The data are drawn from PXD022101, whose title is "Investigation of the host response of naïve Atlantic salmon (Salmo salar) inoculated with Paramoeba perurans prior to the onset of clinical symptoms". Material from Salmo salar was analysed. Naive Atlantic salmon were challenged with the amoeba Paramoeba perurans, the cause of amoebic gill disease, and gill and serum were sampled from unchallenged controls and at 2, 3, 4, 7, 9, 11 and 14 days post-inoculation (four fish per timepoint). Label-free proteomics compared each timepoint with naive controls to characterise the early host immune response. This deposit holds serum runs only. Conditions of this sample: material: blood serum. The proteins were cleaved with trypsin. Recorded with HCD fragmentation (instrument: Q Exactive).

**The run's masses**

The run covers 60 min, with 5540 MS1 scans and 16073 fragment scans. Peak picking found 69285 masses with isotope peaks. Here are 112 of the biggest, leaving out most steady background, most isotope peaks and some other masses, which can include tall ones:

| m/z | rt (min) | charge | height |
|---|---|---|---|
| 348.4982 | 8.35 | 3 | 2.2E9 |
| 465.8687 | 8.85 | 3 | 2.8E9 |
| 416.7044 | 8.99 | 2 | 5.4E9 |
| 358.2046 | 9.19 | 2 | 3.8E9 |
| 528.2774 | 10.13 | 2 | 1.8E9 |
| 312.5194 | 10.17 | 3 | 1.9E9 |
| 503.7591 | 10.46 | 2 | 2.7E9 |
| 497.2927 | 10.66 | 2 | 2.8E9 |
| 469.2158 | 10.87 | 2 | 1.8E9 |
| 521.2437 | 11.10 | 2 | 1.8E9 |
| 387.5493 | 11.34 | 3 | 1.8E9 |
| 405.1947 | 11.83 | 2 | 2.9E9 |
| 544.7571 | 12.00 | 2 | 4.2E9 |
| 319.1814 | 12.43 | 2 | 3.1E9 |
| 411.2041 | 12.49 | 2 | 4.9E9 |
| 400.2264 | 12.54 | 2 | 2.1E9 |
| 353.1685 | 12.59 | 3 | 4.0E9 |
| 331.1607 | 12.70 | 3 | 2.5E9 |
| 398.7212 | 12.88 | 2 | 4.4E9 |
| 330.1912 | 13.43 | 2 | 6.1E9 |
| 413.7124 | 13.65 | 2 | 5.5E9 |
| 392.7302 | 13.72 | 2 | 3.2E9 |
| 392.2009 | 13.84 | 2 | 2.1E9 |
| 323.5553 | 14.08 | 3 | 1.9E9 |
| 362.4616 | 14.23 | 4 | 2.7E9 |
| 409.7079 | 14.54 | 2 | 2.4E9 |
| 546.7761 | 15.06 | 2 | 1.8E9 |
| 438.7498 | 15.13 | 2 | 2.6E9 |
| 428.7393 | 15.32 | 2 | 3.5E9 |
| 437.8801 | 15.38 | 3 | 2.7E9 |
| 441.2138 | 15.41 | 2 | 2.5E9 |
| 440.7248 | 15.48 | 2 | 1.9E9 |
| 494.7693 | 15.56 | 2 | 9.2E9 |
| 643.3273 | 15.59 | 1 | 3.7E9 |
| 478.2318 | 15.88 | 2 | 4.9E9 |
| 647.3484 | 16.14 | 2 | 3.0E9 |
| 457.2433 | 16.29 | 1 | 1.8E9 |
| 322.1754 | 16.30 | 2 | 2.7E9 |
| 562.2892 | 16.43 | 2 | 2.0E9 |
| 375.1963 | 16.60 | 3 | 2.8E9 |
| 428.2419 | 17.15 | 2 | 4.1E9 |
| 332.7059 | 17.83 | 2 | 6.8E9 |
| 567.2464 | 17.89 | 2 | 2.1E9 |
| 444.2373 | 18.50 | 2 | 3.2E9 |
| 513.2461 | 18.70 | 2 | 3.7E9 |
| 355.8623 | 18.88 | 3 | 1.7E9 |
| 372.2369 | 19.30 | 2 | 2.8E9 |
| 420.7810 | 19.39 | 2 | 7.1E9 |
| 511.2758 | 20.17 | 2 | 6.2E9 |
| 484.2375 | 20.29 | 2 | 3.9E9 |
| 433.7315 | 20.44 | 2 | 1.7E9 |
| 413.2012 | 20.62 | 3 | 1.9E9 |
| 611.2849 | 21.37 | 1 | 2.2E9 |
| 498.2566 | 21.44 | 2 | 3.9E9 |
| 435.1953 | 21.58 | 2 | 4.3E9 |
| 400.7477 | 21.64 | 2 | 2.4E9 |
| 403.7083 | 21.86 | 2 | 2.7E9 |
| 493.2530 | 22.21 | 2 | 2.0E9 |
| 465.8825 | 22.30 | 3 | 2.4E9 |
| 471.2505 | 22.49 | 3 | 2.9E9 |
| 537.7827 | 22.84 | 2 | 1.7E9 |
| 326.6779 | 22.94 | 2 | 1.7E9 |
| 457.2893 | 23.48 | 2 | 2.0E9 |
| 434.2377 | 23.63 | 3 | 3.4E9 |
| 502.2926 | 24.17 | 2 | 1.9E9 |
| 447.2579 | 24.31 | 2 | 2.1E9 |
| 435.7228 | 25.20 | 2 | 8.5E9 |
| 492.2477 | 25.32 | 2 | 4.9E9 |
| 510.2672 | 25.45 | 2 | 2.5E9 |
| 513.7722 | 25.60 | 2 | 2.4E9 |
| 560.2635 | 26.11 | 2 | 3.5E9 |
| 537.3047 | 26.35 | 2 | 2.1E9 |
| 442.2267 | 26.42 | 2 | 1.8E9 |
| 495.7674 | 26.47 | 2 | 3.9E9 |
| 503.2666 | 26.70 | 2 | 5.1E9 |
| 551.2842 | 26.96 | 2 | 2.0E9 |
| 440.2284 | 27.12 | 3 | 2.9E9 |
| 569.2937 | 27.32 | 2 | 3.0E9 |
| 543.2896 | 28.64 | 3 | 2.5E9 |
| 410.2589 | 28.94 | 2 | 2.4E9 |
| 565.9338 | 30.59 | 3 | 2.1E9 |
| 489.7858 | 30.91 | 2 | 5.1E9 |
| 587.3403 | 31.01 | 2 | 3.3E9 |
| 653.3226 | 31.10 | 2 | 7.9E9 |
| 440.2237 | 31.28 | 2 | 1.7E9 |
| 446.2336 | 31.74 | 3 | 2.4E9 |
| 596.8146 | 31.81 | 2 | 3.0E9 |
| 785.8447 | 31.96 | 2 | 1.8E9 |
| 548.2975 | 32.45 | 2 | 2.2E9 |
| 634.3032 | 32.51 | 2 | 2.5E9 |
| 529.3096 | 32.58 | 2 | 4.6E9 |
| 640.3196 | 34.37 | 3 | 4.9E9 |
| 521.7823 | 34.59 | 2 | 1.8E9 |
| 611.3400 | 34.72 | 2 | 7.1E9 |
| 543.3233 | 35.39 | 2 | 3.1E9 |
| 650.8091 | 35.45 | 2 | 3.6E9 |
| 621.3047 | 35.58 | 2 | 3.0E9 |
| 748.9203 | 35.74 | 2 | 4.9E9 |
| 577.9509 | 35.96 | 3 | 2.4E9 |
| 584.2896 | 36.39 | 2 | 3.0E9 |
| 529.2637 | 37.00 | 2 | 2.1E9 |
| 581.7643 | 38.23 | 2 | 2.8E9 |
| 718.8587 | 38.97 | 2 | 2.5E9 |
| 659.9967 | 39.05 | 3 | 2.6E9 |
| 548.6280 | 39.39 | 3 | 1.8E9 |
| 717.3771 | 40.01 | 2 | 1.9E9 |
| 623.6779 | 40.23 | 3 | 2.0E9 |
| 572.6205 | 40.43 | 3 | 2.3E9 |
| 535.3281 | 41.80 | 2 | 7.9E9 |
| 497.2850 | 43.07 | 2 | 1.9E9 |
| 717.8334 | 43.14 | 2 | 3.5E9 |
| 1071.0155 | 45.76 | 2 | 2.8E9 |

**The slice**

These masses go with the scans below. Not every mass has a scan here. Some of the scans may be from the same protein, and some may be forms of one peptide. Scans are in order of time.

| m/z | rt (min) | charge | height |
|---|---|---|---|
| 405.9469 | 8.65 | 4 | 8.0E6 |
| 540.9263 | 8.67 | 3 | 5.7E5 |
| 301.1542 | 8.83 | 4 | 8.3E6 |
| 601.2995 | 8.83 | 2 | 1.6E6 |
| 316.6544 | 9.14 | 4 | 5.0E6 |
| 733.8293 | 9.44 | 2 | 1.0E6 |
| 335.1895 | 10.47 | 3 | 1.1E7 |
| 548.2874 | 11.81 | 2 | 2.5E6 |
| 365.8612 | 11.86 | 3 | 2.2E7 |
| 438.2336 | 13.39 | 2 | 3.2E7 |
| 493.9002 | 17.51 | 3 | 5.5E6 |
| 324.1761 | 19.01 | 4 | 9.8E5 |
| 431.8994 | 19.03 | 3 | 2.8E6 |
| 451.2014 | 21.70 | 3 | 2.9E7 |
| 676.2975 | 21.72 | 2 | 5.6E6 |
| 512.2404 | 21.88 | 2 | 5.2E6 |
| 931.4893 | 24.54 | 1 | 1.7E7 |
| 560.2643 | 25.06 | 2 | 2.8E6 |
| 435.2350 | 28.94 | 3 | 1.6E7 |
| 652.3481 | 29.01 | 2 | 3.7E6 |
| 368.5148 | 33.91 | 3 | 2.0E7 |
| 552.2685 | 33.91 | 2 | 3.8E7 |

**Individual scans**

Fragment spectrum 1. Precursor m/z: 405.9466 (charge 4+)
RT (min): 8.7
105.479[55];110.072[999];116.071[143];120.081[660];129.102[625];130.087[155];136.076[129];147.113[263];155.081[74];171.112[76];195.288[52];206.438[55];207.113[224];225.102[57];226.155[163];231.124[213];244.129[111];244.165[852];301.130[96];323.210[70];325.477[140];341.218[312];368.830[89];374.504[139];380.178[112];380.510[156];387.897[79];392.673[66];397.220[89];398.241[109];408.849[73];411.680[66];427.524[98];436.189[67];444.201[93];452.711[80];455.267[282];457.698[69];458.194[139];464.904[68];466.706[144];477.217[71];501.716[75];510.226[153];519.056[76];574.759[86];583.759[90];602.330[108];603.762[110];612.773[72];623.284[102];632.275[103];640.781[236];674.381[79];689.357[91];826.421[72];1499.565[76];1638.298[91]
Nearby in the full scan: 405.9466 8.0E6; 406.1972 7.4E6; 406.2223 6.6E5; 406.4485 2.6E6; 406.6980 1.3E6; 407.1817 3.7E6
ID: NDKHYHHSFGGPPK
Chance of being right: 99%
Source protein: Alpha-2-antiplasmin isoform X1 (LOC106581172, A0ABM3DLQ9)
Peaks accounted for:
110.072,Imm-H
120.081,Imm-F
129.102,y1-H2O
130.087,y1-NH3
136.076,Imm-Y
147.113,y1
155.081,GP internal
171.112,y3^2
226.155,y2-H2O
244.129,DK internal
244.165,y2
301.130,HY internal
323.210,y3-H2O
341.218,y3
398.241,y4
427.524,b11^3
455.267,y5
458.194,b7-NH3^2
466.706,b7^2
477.217,b4-H2O
501.716,b8-NH3^2
510.226,b8^2
574.759,b9-H2O^2
583.759,b9^2
602.330,y6
603.762,b10-NH3^2
632.275,b11-NH3^2
640.781,b11^2
689.357,y7
826.421,y8

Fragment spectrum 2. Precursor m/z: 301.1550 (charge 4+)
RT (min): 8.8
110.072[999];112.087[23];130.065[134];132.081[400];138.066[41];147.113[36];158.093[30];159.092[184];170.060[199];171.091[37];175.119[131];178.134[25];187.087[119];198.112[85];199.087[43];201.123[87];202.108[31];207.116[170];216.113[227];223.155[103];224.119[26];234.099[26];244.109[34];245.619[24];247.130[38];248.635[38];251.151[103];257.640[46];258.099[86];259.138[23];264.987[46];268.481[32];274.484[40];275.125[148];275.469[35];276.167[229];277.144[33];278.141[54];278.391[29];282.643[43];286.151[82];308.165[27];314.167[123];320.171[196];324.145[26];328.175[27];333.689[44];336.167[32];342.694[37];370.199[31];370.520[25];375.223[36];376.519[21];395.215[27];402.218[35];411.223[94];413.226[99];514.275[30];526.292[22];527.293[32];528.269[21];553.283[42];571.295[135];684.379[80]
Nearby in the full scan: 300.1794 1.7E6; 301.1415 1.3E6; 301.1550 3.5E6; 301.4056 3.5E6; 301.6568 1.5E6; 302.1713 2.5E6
ID: GWHHLGTHTR
Chance of being right: 99%
Source protein: N-acetylmuramoyl-L-alanine amidase (LOC106564993, A0A1S3L7S4)
Peaks accounted for:
110.072,Imm-H
112.087,Imm-R-NH3
158.093,y1-NH3
159.092,Imm-W
175.119,y1
198.112,y3-H2O^2
207.116,y3^2
216.113,a2
223.155,HL-CO internal
244.109,b2
247.130,HH-CO internal
248.635,y4-H2O^2
251.151,HL internal
257.640,y4^2
259.138,y2-NH3
274.484,y7^3
275.125,HH internal
276.167,y2
277.144,y5-H2O^2
286.151,y5^2
320.171,y8^3
324.145,WH internal
333.689,y6-H2O^2
342.694,y6^2
395.215,y3-H2O
402.218,y7-H2O^2
411.223,y7^2
413.226,y3
514.275,y4
553.283,y5-H2O
571.295,y5
684.379,y6

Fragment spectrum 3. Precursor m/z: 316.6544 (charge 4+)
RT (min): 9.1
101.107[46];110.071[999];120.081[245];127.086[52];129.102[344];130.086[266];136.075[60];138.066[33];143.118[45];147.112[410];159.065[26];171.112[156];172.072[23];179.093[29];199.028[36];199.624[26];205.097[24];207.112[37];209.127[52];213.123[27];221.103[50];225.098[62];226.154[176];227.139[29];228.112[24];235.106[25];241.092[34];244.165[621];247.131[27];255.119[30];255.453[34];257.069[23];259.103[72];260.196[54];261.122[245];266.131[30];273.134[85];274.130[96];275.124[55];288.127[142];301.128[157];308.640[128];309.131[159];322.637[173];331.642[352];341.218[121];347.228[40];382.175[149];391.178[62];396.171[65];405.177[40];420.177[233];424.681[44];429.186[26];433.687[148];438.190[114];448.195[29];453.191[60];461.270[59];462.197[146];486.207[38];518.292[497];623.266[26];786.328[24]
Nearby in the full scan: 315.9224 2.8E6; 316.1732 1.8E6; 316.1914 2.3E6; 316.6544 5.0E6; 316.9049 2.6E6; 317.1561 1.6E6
Compared with scan 1, this peptide measures about 357.17 Da lighter. Recurring here: that scan's y1, y2, y3 and y3^2. Shifted by that mass, divided by the ion's charge: that scan's b7^2 to 288.127 (b4^2 here), b8^2 to 331.642 (b5^2 here), b9^2 to 405.177 (b6^2 here), b11^2 to 462.197 (b8^2 here).
ID: HYHHSFGGPPK
Chance of being right: 99%
Source protein: Alpha-2-antiplasmin isoform X1 (LOC106581172, A0ABM3DLQ9)
Peaks accounted for:
101.107,Imm-K
110.071,Imm-H
120.081,Imm-F
129.102,y1-H2O
130.086,y1-NH3
136.075,Imm-Y
147.112,y1
171.112,y3^2
199.624,y4^2
205.097,FG internal
207.112,SF-CO internal
225.098,HS internal
226.154,y2-H2O
227.139,y2-NH3
235.106,SF internal
244.165,y2
247.131,HH-CO internal
273.134,a2
275.124,HH internal
288.127,b4^2
301.128,b2
322.637,b5-H2O^2
331.642,b5^2
341.218,y3
396.171,b6-H2O^2
405.177,b6^2
420.177,b3-H2O
424.681,b7-H2O^2
429.186,HSFG internal
433.687,b7^2
438.190,b3
453.191,b8-H2O^2
462.197,b8^2

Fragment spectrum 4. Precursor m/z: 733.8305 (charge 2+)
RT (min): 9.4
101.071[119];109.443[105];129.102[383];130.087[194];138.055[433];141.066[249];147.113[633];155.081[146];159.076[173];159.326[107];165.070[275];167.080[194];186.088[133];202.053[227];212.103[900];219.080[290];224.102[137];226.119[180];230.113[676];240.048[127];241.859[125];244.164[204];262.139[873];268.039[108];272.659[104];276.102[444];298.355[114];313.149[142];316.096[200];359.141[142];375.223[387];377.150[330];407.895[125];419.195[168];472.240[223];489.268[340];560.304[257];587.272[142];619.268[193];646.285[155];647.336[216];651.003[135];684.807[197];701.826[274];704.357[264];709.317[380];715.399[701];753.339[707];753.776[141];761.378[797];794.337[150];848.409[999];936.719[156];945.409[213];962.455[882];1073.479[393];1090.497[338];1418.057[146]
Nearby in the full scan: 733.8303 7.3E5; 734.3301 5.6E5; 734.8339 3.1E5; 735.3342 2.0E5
ID: ASAM[Oxidation]QNSGGSANLDK
Chance of being right: 99%
Source protein: Alpha-2-antiplasmin isoform X1 (LOC106581172, A0ABM3DLQ9)
Peaks accounted for:
101.071,Imm-Q
129.102,y1-H2O
130.087,y1-NH3
141.066,b2-H2O
147.113,y1
159.076,b2
186.088,AN internal
212.103,b3-H2O
219.080,AM[Oxidation] internal
230.113,b3
262.139,y2
276.102,M[Oxidation]Q internal
313.149,b4-CH4SO
359.141,b4-H2O
375.223,y3
377.150,b4
472.240,y4-NH3
489.268,y4
560.304,y5
646.285,y13-NH3^2
647.336,y6
701.826,precursor-CH4SO^2
704.357,y7
761.378,y8
848.409,y9
962.455,y10
1073.479,y11-NH3

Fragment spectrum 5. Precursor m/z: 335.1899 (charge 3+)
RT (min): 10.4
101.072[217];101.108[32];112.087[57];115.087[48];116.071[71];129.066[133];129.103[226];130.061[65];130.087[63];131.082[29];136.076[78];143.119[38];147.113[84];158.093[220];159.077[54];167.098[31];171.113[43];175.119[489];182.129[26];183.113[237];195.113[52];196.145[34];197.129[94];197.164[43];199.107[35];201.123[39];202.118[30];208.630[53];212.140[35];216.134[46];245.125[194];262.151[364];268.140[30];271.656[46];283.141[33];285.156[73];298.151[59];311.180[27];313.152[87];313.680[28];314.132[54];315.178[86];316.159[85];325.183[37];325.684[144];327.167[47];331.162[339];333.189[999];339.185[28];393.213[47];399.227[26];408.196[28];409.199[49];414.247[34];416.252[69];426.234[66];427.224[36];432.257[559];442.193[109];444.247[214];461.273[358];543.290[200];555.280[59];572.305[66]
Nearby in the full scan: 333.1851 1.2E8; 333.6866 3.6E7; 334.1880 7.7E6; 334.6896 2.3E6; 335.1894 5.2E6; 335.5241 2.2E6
ID: KSDLQVASR
Chance of being right: 99%
Source protein: Alpha-2-antiplasmin isoform X1 (LOC106581172, A0ABM3DLQ9)
Peaks accounted for:
101.072,Imm-Q
101.108,a1
112.087,Imm-R-NH3
131.082,AS-CO internal
143.119,VA-CO internal
158.093,y1-NH3
159.077,AS internal
167.098,y3^2
171.113,VA internal
175.119,y1
199.107,b2-NH3
216.134,b2
245.125,y2-NH3
262.151,y2
271.656,y5-H2O^2
313.152,b3-H2O
314.132,b3-NH3
315.178,y3-H2O
316.159,y3-NH3
331.162,b3
333.189,y3
414.247,y4-H2O
416.252,a4
426.234,b4-H2O
427.224,b4-NH3
432.257,y4
444.247,b4
543.290,y5-NH3
555.280,b5-NH3
572.305,b5

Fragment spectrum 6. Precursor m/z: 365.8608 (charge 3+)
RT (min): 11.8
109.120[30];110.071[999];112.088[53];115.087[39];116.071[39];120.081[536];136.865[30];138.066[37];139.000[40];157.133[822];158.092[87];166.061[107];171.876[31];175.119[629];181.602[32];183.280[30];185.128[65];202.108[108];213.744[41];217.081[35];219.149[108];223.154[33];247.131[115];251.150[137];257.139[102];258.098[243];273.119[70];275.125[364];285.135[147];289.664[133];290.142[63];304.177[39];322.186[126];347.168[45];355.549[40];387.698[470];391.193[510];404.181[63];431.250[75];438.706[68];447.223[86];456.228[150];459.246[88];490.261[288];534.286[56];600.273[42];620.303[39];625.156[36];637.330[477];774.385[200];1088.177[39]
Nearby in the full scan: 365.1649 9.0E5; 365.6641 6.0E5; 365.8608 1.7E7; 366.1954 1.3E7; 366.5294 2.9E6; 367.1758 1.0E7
ID: AIHHFVTDR
Chance of being right: 99%
Source protein: N-acetylmuramoyl-L-alanine amidase (LOC106564993, A0A1S3L7S4)
Peaks accounted for:
110.071,Imm-H
112.088,Imm-R-NH3
120.081,Imm-F
157.133,a2
158.092,y1-NH3
175.119,y1
185.128,b2
217.081,TD internal
223.154,IH-CO internal
247.131,HH-CO internal
251.150,IH internal
257.139,HF-CO internal
273.119,y2-NH3
275.125,HH internal
285.135,HF internal
290.142,y2
304.177,b3-H2O
322.186,b3
387.698,y6^2
391.193,y3
431.250,a4
447.223,y7-H2O^2
456.228,y7^2
459.246,b4
490.261,y4
620.303,y5-NH3
637.330,y5
774.385,y6

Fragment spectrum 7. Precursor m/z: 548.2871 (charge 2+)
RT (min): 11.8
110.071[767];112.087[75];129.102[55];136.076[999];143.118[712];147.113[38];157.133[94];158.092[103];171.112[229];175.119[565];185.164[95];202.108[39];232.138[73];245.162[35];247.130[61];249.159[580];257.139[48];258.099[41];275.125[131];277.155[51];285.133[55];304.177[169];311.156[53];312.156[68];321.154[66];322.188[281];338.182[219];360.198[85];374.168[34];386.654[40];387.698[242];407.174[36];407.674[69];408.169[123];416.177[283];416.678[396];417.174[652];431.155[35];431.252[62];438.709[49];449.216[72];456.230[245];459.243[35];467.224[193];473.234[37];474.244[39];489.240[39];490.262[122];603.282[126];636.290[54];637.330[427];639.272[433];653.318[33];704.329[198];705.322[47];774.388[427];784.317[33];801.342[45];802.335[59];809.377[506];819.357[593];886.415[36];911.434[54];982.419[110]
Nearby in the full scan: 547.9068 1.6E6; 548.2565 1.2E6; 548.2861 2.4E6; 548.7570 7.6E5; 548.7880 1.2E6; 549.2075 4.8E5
Same neutral mass as scan 6, at another charge and at about the same time. Shared peaks include that scan's b3, b4, y1, y4, y5, y6, y6^2 and y7^2.
ID: AIHHFVTDR
Chance of being right: 99%
Source protein: N-acetylmuramoyl-L-alanine amidase (LOC106564993, A0A1S3L7S4)
Peaks accounted for:
110.071,Imm-H
112.087,Imm-R-NH3
157.133,a2
158.092,y1-NH3
175.119,y1
304.177,b3-H2O
322.188,b3
374.168,y3-NH3
387.698,y6^2
431.252,a4
456.230,y7^2
459.243,b4
473.234,y4-NH3
490.262,y4
637.330,y5
774.388,y6
Another precursor seems to contribute: LYDTNEQGR (2+), giving y2 232.138, b2 277.155, y3 360.198, y4 489.240, y5 603.282, y6 704.329, y7 819.357, y8 982.419

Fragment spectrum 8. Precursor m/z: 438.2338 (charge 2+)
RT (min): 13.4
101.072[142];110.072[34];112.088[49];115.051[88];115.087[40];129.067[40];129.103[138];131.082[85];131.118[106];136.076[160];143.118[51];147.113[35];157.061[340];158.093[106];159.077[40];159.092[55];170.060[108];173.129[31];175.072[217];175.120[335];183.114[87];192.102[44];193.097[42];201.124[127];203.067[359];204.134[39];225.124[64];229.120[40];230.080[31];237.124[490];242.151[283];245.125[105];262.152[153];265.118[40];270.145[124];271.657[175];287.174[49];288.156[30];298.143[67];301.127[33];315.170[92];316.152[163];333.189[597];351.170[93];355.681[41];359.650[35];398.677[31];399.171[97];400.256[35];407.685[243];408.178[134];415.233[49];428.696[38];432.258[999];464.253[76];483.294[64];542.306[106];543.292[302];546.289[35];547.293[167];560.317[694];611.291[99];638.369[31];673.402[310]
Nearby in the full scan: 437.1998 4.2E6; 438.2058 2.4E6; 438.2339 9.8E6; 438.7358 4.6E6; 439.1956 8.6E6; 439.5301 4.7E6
Against scan 5, this peptide measures about 128.09 Da lighter. Recurring here: scan 5's y1, y2, y3 and y4. Shifted by that mass: scan 5's b3 to 203.067 (b2 here), b4 to 316.152 (b3 here).
ID: SDLQVASR
Chance of being right: 99%
Source protein: Alpha-2-antiplasmin isoform X1 (LOC106581172, A0ABM3DLQ9)
Peaks accounted for:
101.072,Imm-Q
112.088,Imm-R-NH3
131.082,AS-CO internal
158.093,y1-NH3
159.077,AS internal
175.072,a2
175.120,y1
201.124,DL-CO internal
203.067,b2
229.120,DL internal
242.151,LQ internal
245.125,y2-NH3
262.152,y2
271.657,y5-H2O^2
288.156,a3
298.143,b3-H2O
316.152,b3
333.189,y3
415.233,y4-NH3
432.258,y4
542.306,y5-H2O
543.292,y5-NH3
560.317,y5
673.402,y6

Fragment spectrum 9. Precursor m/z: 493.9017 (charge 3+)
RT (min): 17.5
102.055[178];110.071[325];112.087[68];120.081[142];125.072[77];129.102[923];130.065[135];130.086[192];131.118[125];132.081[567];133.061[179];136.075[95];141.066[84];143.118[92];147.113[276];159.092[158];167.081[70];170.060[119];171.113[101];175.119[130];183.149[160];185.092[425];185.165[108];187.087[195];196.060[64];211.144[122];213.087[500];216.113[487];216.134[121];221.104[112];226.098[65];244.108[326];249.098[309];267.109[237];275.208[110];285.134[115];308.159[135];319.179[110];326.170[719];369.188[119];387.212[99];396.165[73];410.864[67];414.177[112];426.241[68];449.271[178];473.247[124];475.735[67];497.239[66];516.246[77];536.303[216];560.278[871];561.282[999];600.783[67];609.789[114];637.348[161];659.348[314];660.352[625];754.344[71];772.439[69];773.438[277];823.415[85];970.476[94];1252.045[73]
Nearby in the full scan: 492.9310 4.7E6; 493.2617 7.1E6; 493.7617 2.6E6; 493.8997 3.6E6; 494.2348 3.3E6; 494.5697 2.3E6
ID: GWEHFGETSSSKK
Chance of being right: 99%
Source protein: N-acetylmuramoyl-L-alanine amidase (LOC106564993, A0A1S3L7S4)
Peaks accounted for:
102.055,Imm-E
110.071,Imm-H
120.081,Imm-F
129.102,y1-H2O
130.086,y1-NH3
147.113,y1
159.092,Imm-W
216.113,a2
216.134,y4-H2O^2
226.098,b2-H2O
244.108,b2
275.208,y2
319.179,y6^2
396.165,EHF-H2O internal
414.177,EHF internal
449.271,y4
536.303,y5
609.789,y11-H2O^2
637.348,y6
823.415,y8
970.476,y9
Another precursor seems to contribute: DPLVSSPNR (2+), giving y1 175.119, b2 213.087, b3 326.170, y4 473.247, y5 560.278, y6 659.348

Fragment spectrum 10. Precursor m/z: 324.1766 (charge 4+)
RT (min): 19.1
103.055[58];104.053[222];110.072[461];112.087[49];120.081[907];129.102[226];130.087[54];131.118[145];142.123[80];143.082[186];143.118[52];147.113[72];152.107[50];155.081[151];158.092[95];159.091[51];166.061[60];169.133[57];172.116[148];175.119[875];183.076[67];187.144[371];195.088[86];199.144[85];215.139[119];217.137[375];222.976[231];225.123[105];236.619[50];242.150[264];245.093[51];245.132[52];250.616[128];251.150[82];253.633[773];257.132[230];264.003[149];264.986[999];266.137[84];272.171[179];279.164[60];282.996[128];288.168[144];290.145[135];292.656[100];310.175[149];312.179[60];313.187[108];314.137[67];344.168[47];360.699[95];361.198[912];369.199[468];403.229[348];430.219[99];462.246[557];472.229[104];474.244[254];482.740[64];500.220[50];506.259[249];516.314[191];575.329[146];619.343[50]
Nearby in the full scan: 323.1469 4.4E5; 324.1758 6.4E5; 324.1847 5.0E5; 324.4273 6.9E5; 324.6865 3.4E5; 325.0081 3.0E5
ID: LQANFTLHGHR
Chance of being right: 99%
Source protein: N-acetylmuramoyl-L-alanine amidase (LOC106564993, A0A1S3L7S4)
Peaks accounted for:
110.072,Imm-H
112.087,Imm-R-NH3
120.081,Imm-F
158.092,y1-NH3
175.119,y1
225.123,b2-NH3
242.150,b2
253.633,y4^2
310.175,y5^2
312.179,y2
313.187,b3
360.699,y6^2
369.199,y3
482.740,y8-NH3^2
506.259,y4
619.343,y5

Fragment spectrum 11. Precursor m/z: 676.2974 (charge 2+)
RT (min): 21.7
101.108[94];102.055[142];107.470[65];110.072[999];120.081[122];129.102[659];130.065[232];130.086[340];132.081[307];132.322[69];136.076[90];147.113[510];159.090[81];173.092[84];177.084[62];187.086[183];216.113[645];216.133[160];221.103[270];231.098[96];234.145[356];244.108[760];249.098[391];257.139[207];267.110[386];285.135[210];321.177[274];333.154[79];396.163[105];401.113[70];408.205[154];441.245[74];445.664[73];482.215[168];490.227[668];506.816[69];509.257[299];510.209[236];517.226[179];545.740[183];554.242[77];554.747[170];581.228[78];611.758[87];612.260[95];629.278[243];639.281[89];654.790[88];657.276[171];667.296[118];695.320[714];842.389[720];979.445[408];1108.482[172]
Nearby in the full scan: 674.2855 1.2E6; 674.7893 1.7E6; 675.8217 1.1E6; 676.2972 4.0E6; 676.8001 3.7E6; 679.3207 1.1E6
Compared with scan 9, this peptide measures about 128.10 Da lighter. Shared peaks include that scan's b2 and y1. Shifted by that mass: scan 9's y4 to 321.177 (y3 here), y5 to 408.205 (y4 here), y6 to 509.257 (y5 here), y8 to 695.320 (y7 here), y9 to 842.389 (y8 here).
ID: GWEHFGETSSSK
Chance of being right: 99%
Source protein: N-acetylmuramoyl-L-alanine amidase (LOC106564993, A0A1S3L7S4)
Peaks accounted for:
101.108,Imm-K
102.055,Imm-E
110.072,Imm-H
120.081,Imm-F
129.102,y1-H2O
130.086,y1-NH3
147.113,y1
159.090,Imm-W
216.113,a2
216.133,y2-H2O
231.098,ET internal
234.145,y2
244.108,b2
249.098,EH-H2O internal
257.139,HF-CO internal
267.110,EH internal
285.135,HF internal
321.177,y3
408.205,y4
482.215,a4
490.227,y9^2
509.257,y5
510.209,b4
545.740,y10-H2O^2
554.747,y10^2
629.278,a5
639.281,y11-NH3^2
657.276,b5
667.296,precursor-H2O^2
695.320,y7
842.389,y8
979.445,y9
1108.482,y10

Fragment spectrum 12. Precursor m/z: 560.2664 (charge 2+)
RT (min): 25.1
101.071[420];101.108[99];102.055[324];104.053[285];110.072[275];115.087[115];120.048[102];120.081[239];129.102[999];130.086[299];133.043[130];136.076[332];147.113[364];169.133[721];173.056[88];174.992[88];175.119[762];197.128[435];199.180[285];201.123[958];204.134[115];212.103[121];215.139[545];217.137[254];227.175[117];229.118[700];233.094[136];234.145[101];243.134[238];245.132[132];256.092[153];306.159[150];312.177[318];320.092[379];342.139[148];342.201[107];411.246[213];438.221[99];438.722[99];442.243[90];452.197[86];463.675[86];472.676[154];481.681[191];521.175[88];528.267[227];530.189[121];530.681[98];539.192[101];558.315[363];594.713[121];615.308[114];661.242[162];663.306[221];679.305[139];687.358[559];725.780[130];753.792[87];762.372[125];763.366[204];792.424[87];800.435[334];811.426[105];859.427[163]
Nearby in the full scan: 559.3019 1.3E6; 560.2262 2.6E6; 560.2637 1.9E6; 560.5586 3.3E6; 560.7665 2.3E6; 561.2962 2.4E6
ID: DGM[Oxidation]LEFVHR
Chance of being right: 99%
Source protein: N-acetylmuramoyl-L-alanine amidase (LOC106564993, A0A1S3L7S4)
Peaks accounted for:
102.055,Imm-E
104.053,Imm-M
110.072,Imm-H
120.081,Imm-F
173.056,b2
175.119,y1
256.092,b3-CH4SO
312.177,y2
320.092,b3
411.246,y3
528.267,precursor-CH4SO^2
558.315,y4
687.358,y5
800.435,y6

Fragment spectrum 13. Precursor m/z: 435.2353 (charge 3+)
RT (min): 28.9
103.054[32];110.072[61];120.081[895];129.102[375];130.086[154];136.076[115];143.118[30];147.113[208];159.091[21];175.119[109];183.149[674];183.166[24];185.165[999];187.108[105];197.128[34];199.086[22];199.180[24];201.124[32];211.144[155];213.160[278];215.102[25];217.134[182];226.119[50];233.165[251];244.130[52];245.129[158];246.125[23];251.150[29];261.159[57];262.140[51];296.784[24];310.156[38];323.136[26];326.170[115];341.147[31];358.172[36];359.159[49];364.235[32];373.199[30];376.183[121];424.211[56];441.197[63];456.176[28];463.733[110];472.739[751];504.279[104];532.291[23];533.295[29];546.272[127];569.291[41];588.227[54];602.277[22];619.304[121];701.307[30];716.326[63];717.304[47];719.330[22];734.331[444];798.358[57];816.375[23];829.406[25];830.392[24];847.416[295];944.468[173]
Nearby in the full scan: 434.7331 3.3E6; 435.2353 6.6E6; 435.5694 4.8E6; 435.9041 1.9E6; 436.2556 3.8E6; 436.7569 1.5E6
ID: VLFPIDDKNDK
Chance of being right: 99%
Source protein: Alpha-2-antiplasmin isoform X1 (LOC106581172, A0ABM3DLQ9)
Peaks accounted for:
120.081,Imm-F
129.102,y1-H2O
130.086,y1-NH3
147.113,y1
183.149,PI-CO internal
185.165,a2
211.144,PI internal
213.160,b2
217.134,FP-CO internal
233.165,LF-CO internal
244.130,y2-H2O
245.129,FP internal
261.159,LF internal
262.140,y2
310.156,y5^2
326.170,PID internal
358.172,y3-H2O
359.159,y3-NH3
376.183,y3
424.211,y7^2
441.197,PIDD internal
463.733,y8-H2O^2
472.739,y8^2
504.279,y4
546.272,y9^2
569.291,PIDDK internal
602.277,y5-NH3
619.304,y5
716.326,y6-H2O
717.304,y6-NH3
734.331,y6
829.406,y7-H2O
830.392,y7-NH3
847.416,y7
944.468,y8

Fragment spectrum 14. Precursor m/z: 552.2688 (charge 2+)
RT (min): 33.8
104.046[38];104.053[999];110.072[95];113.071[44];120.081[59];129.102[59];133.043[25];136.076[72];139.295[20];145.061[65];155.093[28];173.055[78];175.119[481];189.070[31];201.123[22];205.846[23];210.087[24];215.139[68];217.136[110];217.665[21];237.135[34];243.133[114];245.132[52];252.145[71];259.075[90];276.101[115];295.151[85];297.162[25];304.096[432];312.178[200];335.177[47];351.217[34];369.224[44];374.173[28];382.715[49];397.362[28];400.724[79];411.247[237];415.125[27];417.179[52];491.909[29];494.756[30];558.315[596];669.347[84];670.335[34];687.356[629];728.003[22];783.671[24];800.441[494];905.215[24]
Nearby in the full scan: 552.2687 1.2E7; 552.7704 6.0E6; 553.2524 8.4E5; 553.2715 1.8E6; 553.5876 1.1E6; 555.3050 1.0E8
Against scan 12, the neutral mass is about 16.00 Da lighter. Recurring here: scan 12's b2, y1, y2, y3, y4, y5 and y6. Shifted by that mass: that scan's b3 to 304.096.
ID: DGMLEFVHR
Chance of being right: 99%
Source protein: N-acetylmuramoyl-L-alanine amidase (LOC106564993, A0A1S3L7S4)
Peaks accounted for:
104.053,Imm-M
110.072,Imm-H
120.081,Imm-F
145.061,a2
173.055,b2
175.119,y1
189.070,GM internal
215.139,LE-CO internal
217.136,ML-CO internal
237.135,VH internal
243.133,LE internal
245.132,ML internal
276.101,a3
295.151,y2-NH3
304.096,b3
312.178,y2
335.177,y5-H2O^2
374.173,MLE internal
400.724,y6^2
411.247,y3
417.179,b4
494.756,y8^2
558.315,y4
669.347,y5-H2O
670.335,y5-NH3
687.356,y5
800.441,y6

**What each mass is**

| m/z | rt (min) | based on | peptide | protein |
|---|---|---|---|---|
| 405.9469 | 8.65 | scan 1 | NDKHYHHSFGGPPK | Alpha-2-antiplasmin isoform X1 (A0ABM3DLQ9) |
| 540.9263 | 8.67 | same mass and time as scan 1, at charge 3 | NDKHYHHSFGGPPK | Alpha-2-antiplasmin isoform X1 (A0ABM3DLQ9) |
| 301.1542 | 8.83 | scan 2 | GWHHLGTHTR | N-acetylmuramoyl-L-alanine amidase (A0A1S3L7S4) |
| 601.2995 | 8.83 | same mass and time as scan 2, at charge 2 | GWHHLGTHTR | N-acetylmuramoyl-L-alanine amidase (A0A1S3L7S4) |
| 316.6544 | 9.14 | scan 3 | HYHHSFGGPPK | Alpha-2-antiplasmin isoform X1 (A0ABM3DLQ9) |
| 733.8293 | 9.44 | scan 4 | ASAM[Oxidation]QNSGGSANLDK | Alpha-2-antiplasmin isoform X1 (A0ABM3DLQ9) |
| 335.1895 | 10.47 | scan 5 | KSDLQVASR | Alpha-2-antiplasmin isoform X1 (A0ABM3DLQ9) |
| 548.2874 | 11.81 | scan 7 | AIHHFVTDR | N-acetylmuramoyl-L-alanine amidase (A0A1S3L7S4) |
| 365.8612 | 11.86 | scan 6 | AIHHFVTDR | N-acetylmuramoyl-L-alanine amidase (A0A1S3L7S4) |
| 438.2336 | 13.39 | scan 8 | SDLQVASR | Alpha-2-antiplasmin isoform X1 (A0ABM3DLQ9) |
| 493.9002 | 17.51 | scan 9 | GWEHFGETSSSKK | N-acetylmuramoyl-L-alanine amidase (A0A1S3L7S4) |
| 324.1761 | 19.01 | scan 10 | LQANFTLHGHR | N-acetylmuramoyl-L-alanine amidase (A0A1S3L7S4) |
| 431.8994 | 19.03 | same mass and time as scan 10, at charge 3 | LQANFTLHGHR | N-acetylmuramoyl-L-alanine amidase (A0A1S3L7S4) |
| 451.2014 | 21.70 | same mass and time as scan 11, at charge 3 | GWEHFGETSSSK | N-acetylmuramoyl-L-alanine amidase (A0A1S3L7S4) |
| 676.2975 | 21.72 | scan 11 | GWEHFGETSSSK | N-acetylmuramoyl-L-alanine amidase (A0A1S3L7S4) |
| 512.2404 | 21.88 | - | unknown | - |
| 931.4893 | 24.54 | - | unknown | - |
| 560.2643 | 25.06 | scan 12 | DGM[Oxidation]LEFVHR | N-acetylmuramoyl-L-alanine amidase (A0A1S3L7S4) |
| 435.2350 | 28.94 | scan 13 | VLFPIDDKNDK | Alpha-2-antiplasmin isoform X1 (A0ABM3DLQ9) |
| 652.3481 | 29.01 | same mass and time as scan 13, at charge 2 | VLFPIDDKNDK | Alpha-2-antiplasmin isoform X1 (A0ABM3DLQ9) |
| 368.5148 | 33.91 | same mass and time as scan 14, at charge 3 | DGMLEFVHR | N-acetylmuramoyl-L-alanine amidase (A0A1S3L7S4) |
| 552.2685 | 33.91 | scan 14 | DGMLEFVHR | N-acetylmuramoyl-L-alanine amidase (A0A1S3L7S4) |

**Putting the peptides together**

- Scans 1, 3, 4, 5, 8 and 13: 6 peptides of Alpha-2-antiplasmin isoform X1 (LOC106581172, A0ABM3DLQ9). These scans cover residues 184-192 and 461-497 of its 497 residues.
- Scans 2, 6, 7, 9, 10, 11, 12 and 14: 6 peptides of N-acetylmuramoyl-L-alanine amidase (LOC106564993, A0A1S3L7S4). These scans cover residues 94-102, 294-302, 389-398, 440-450 and 468-480 of its 482 residues.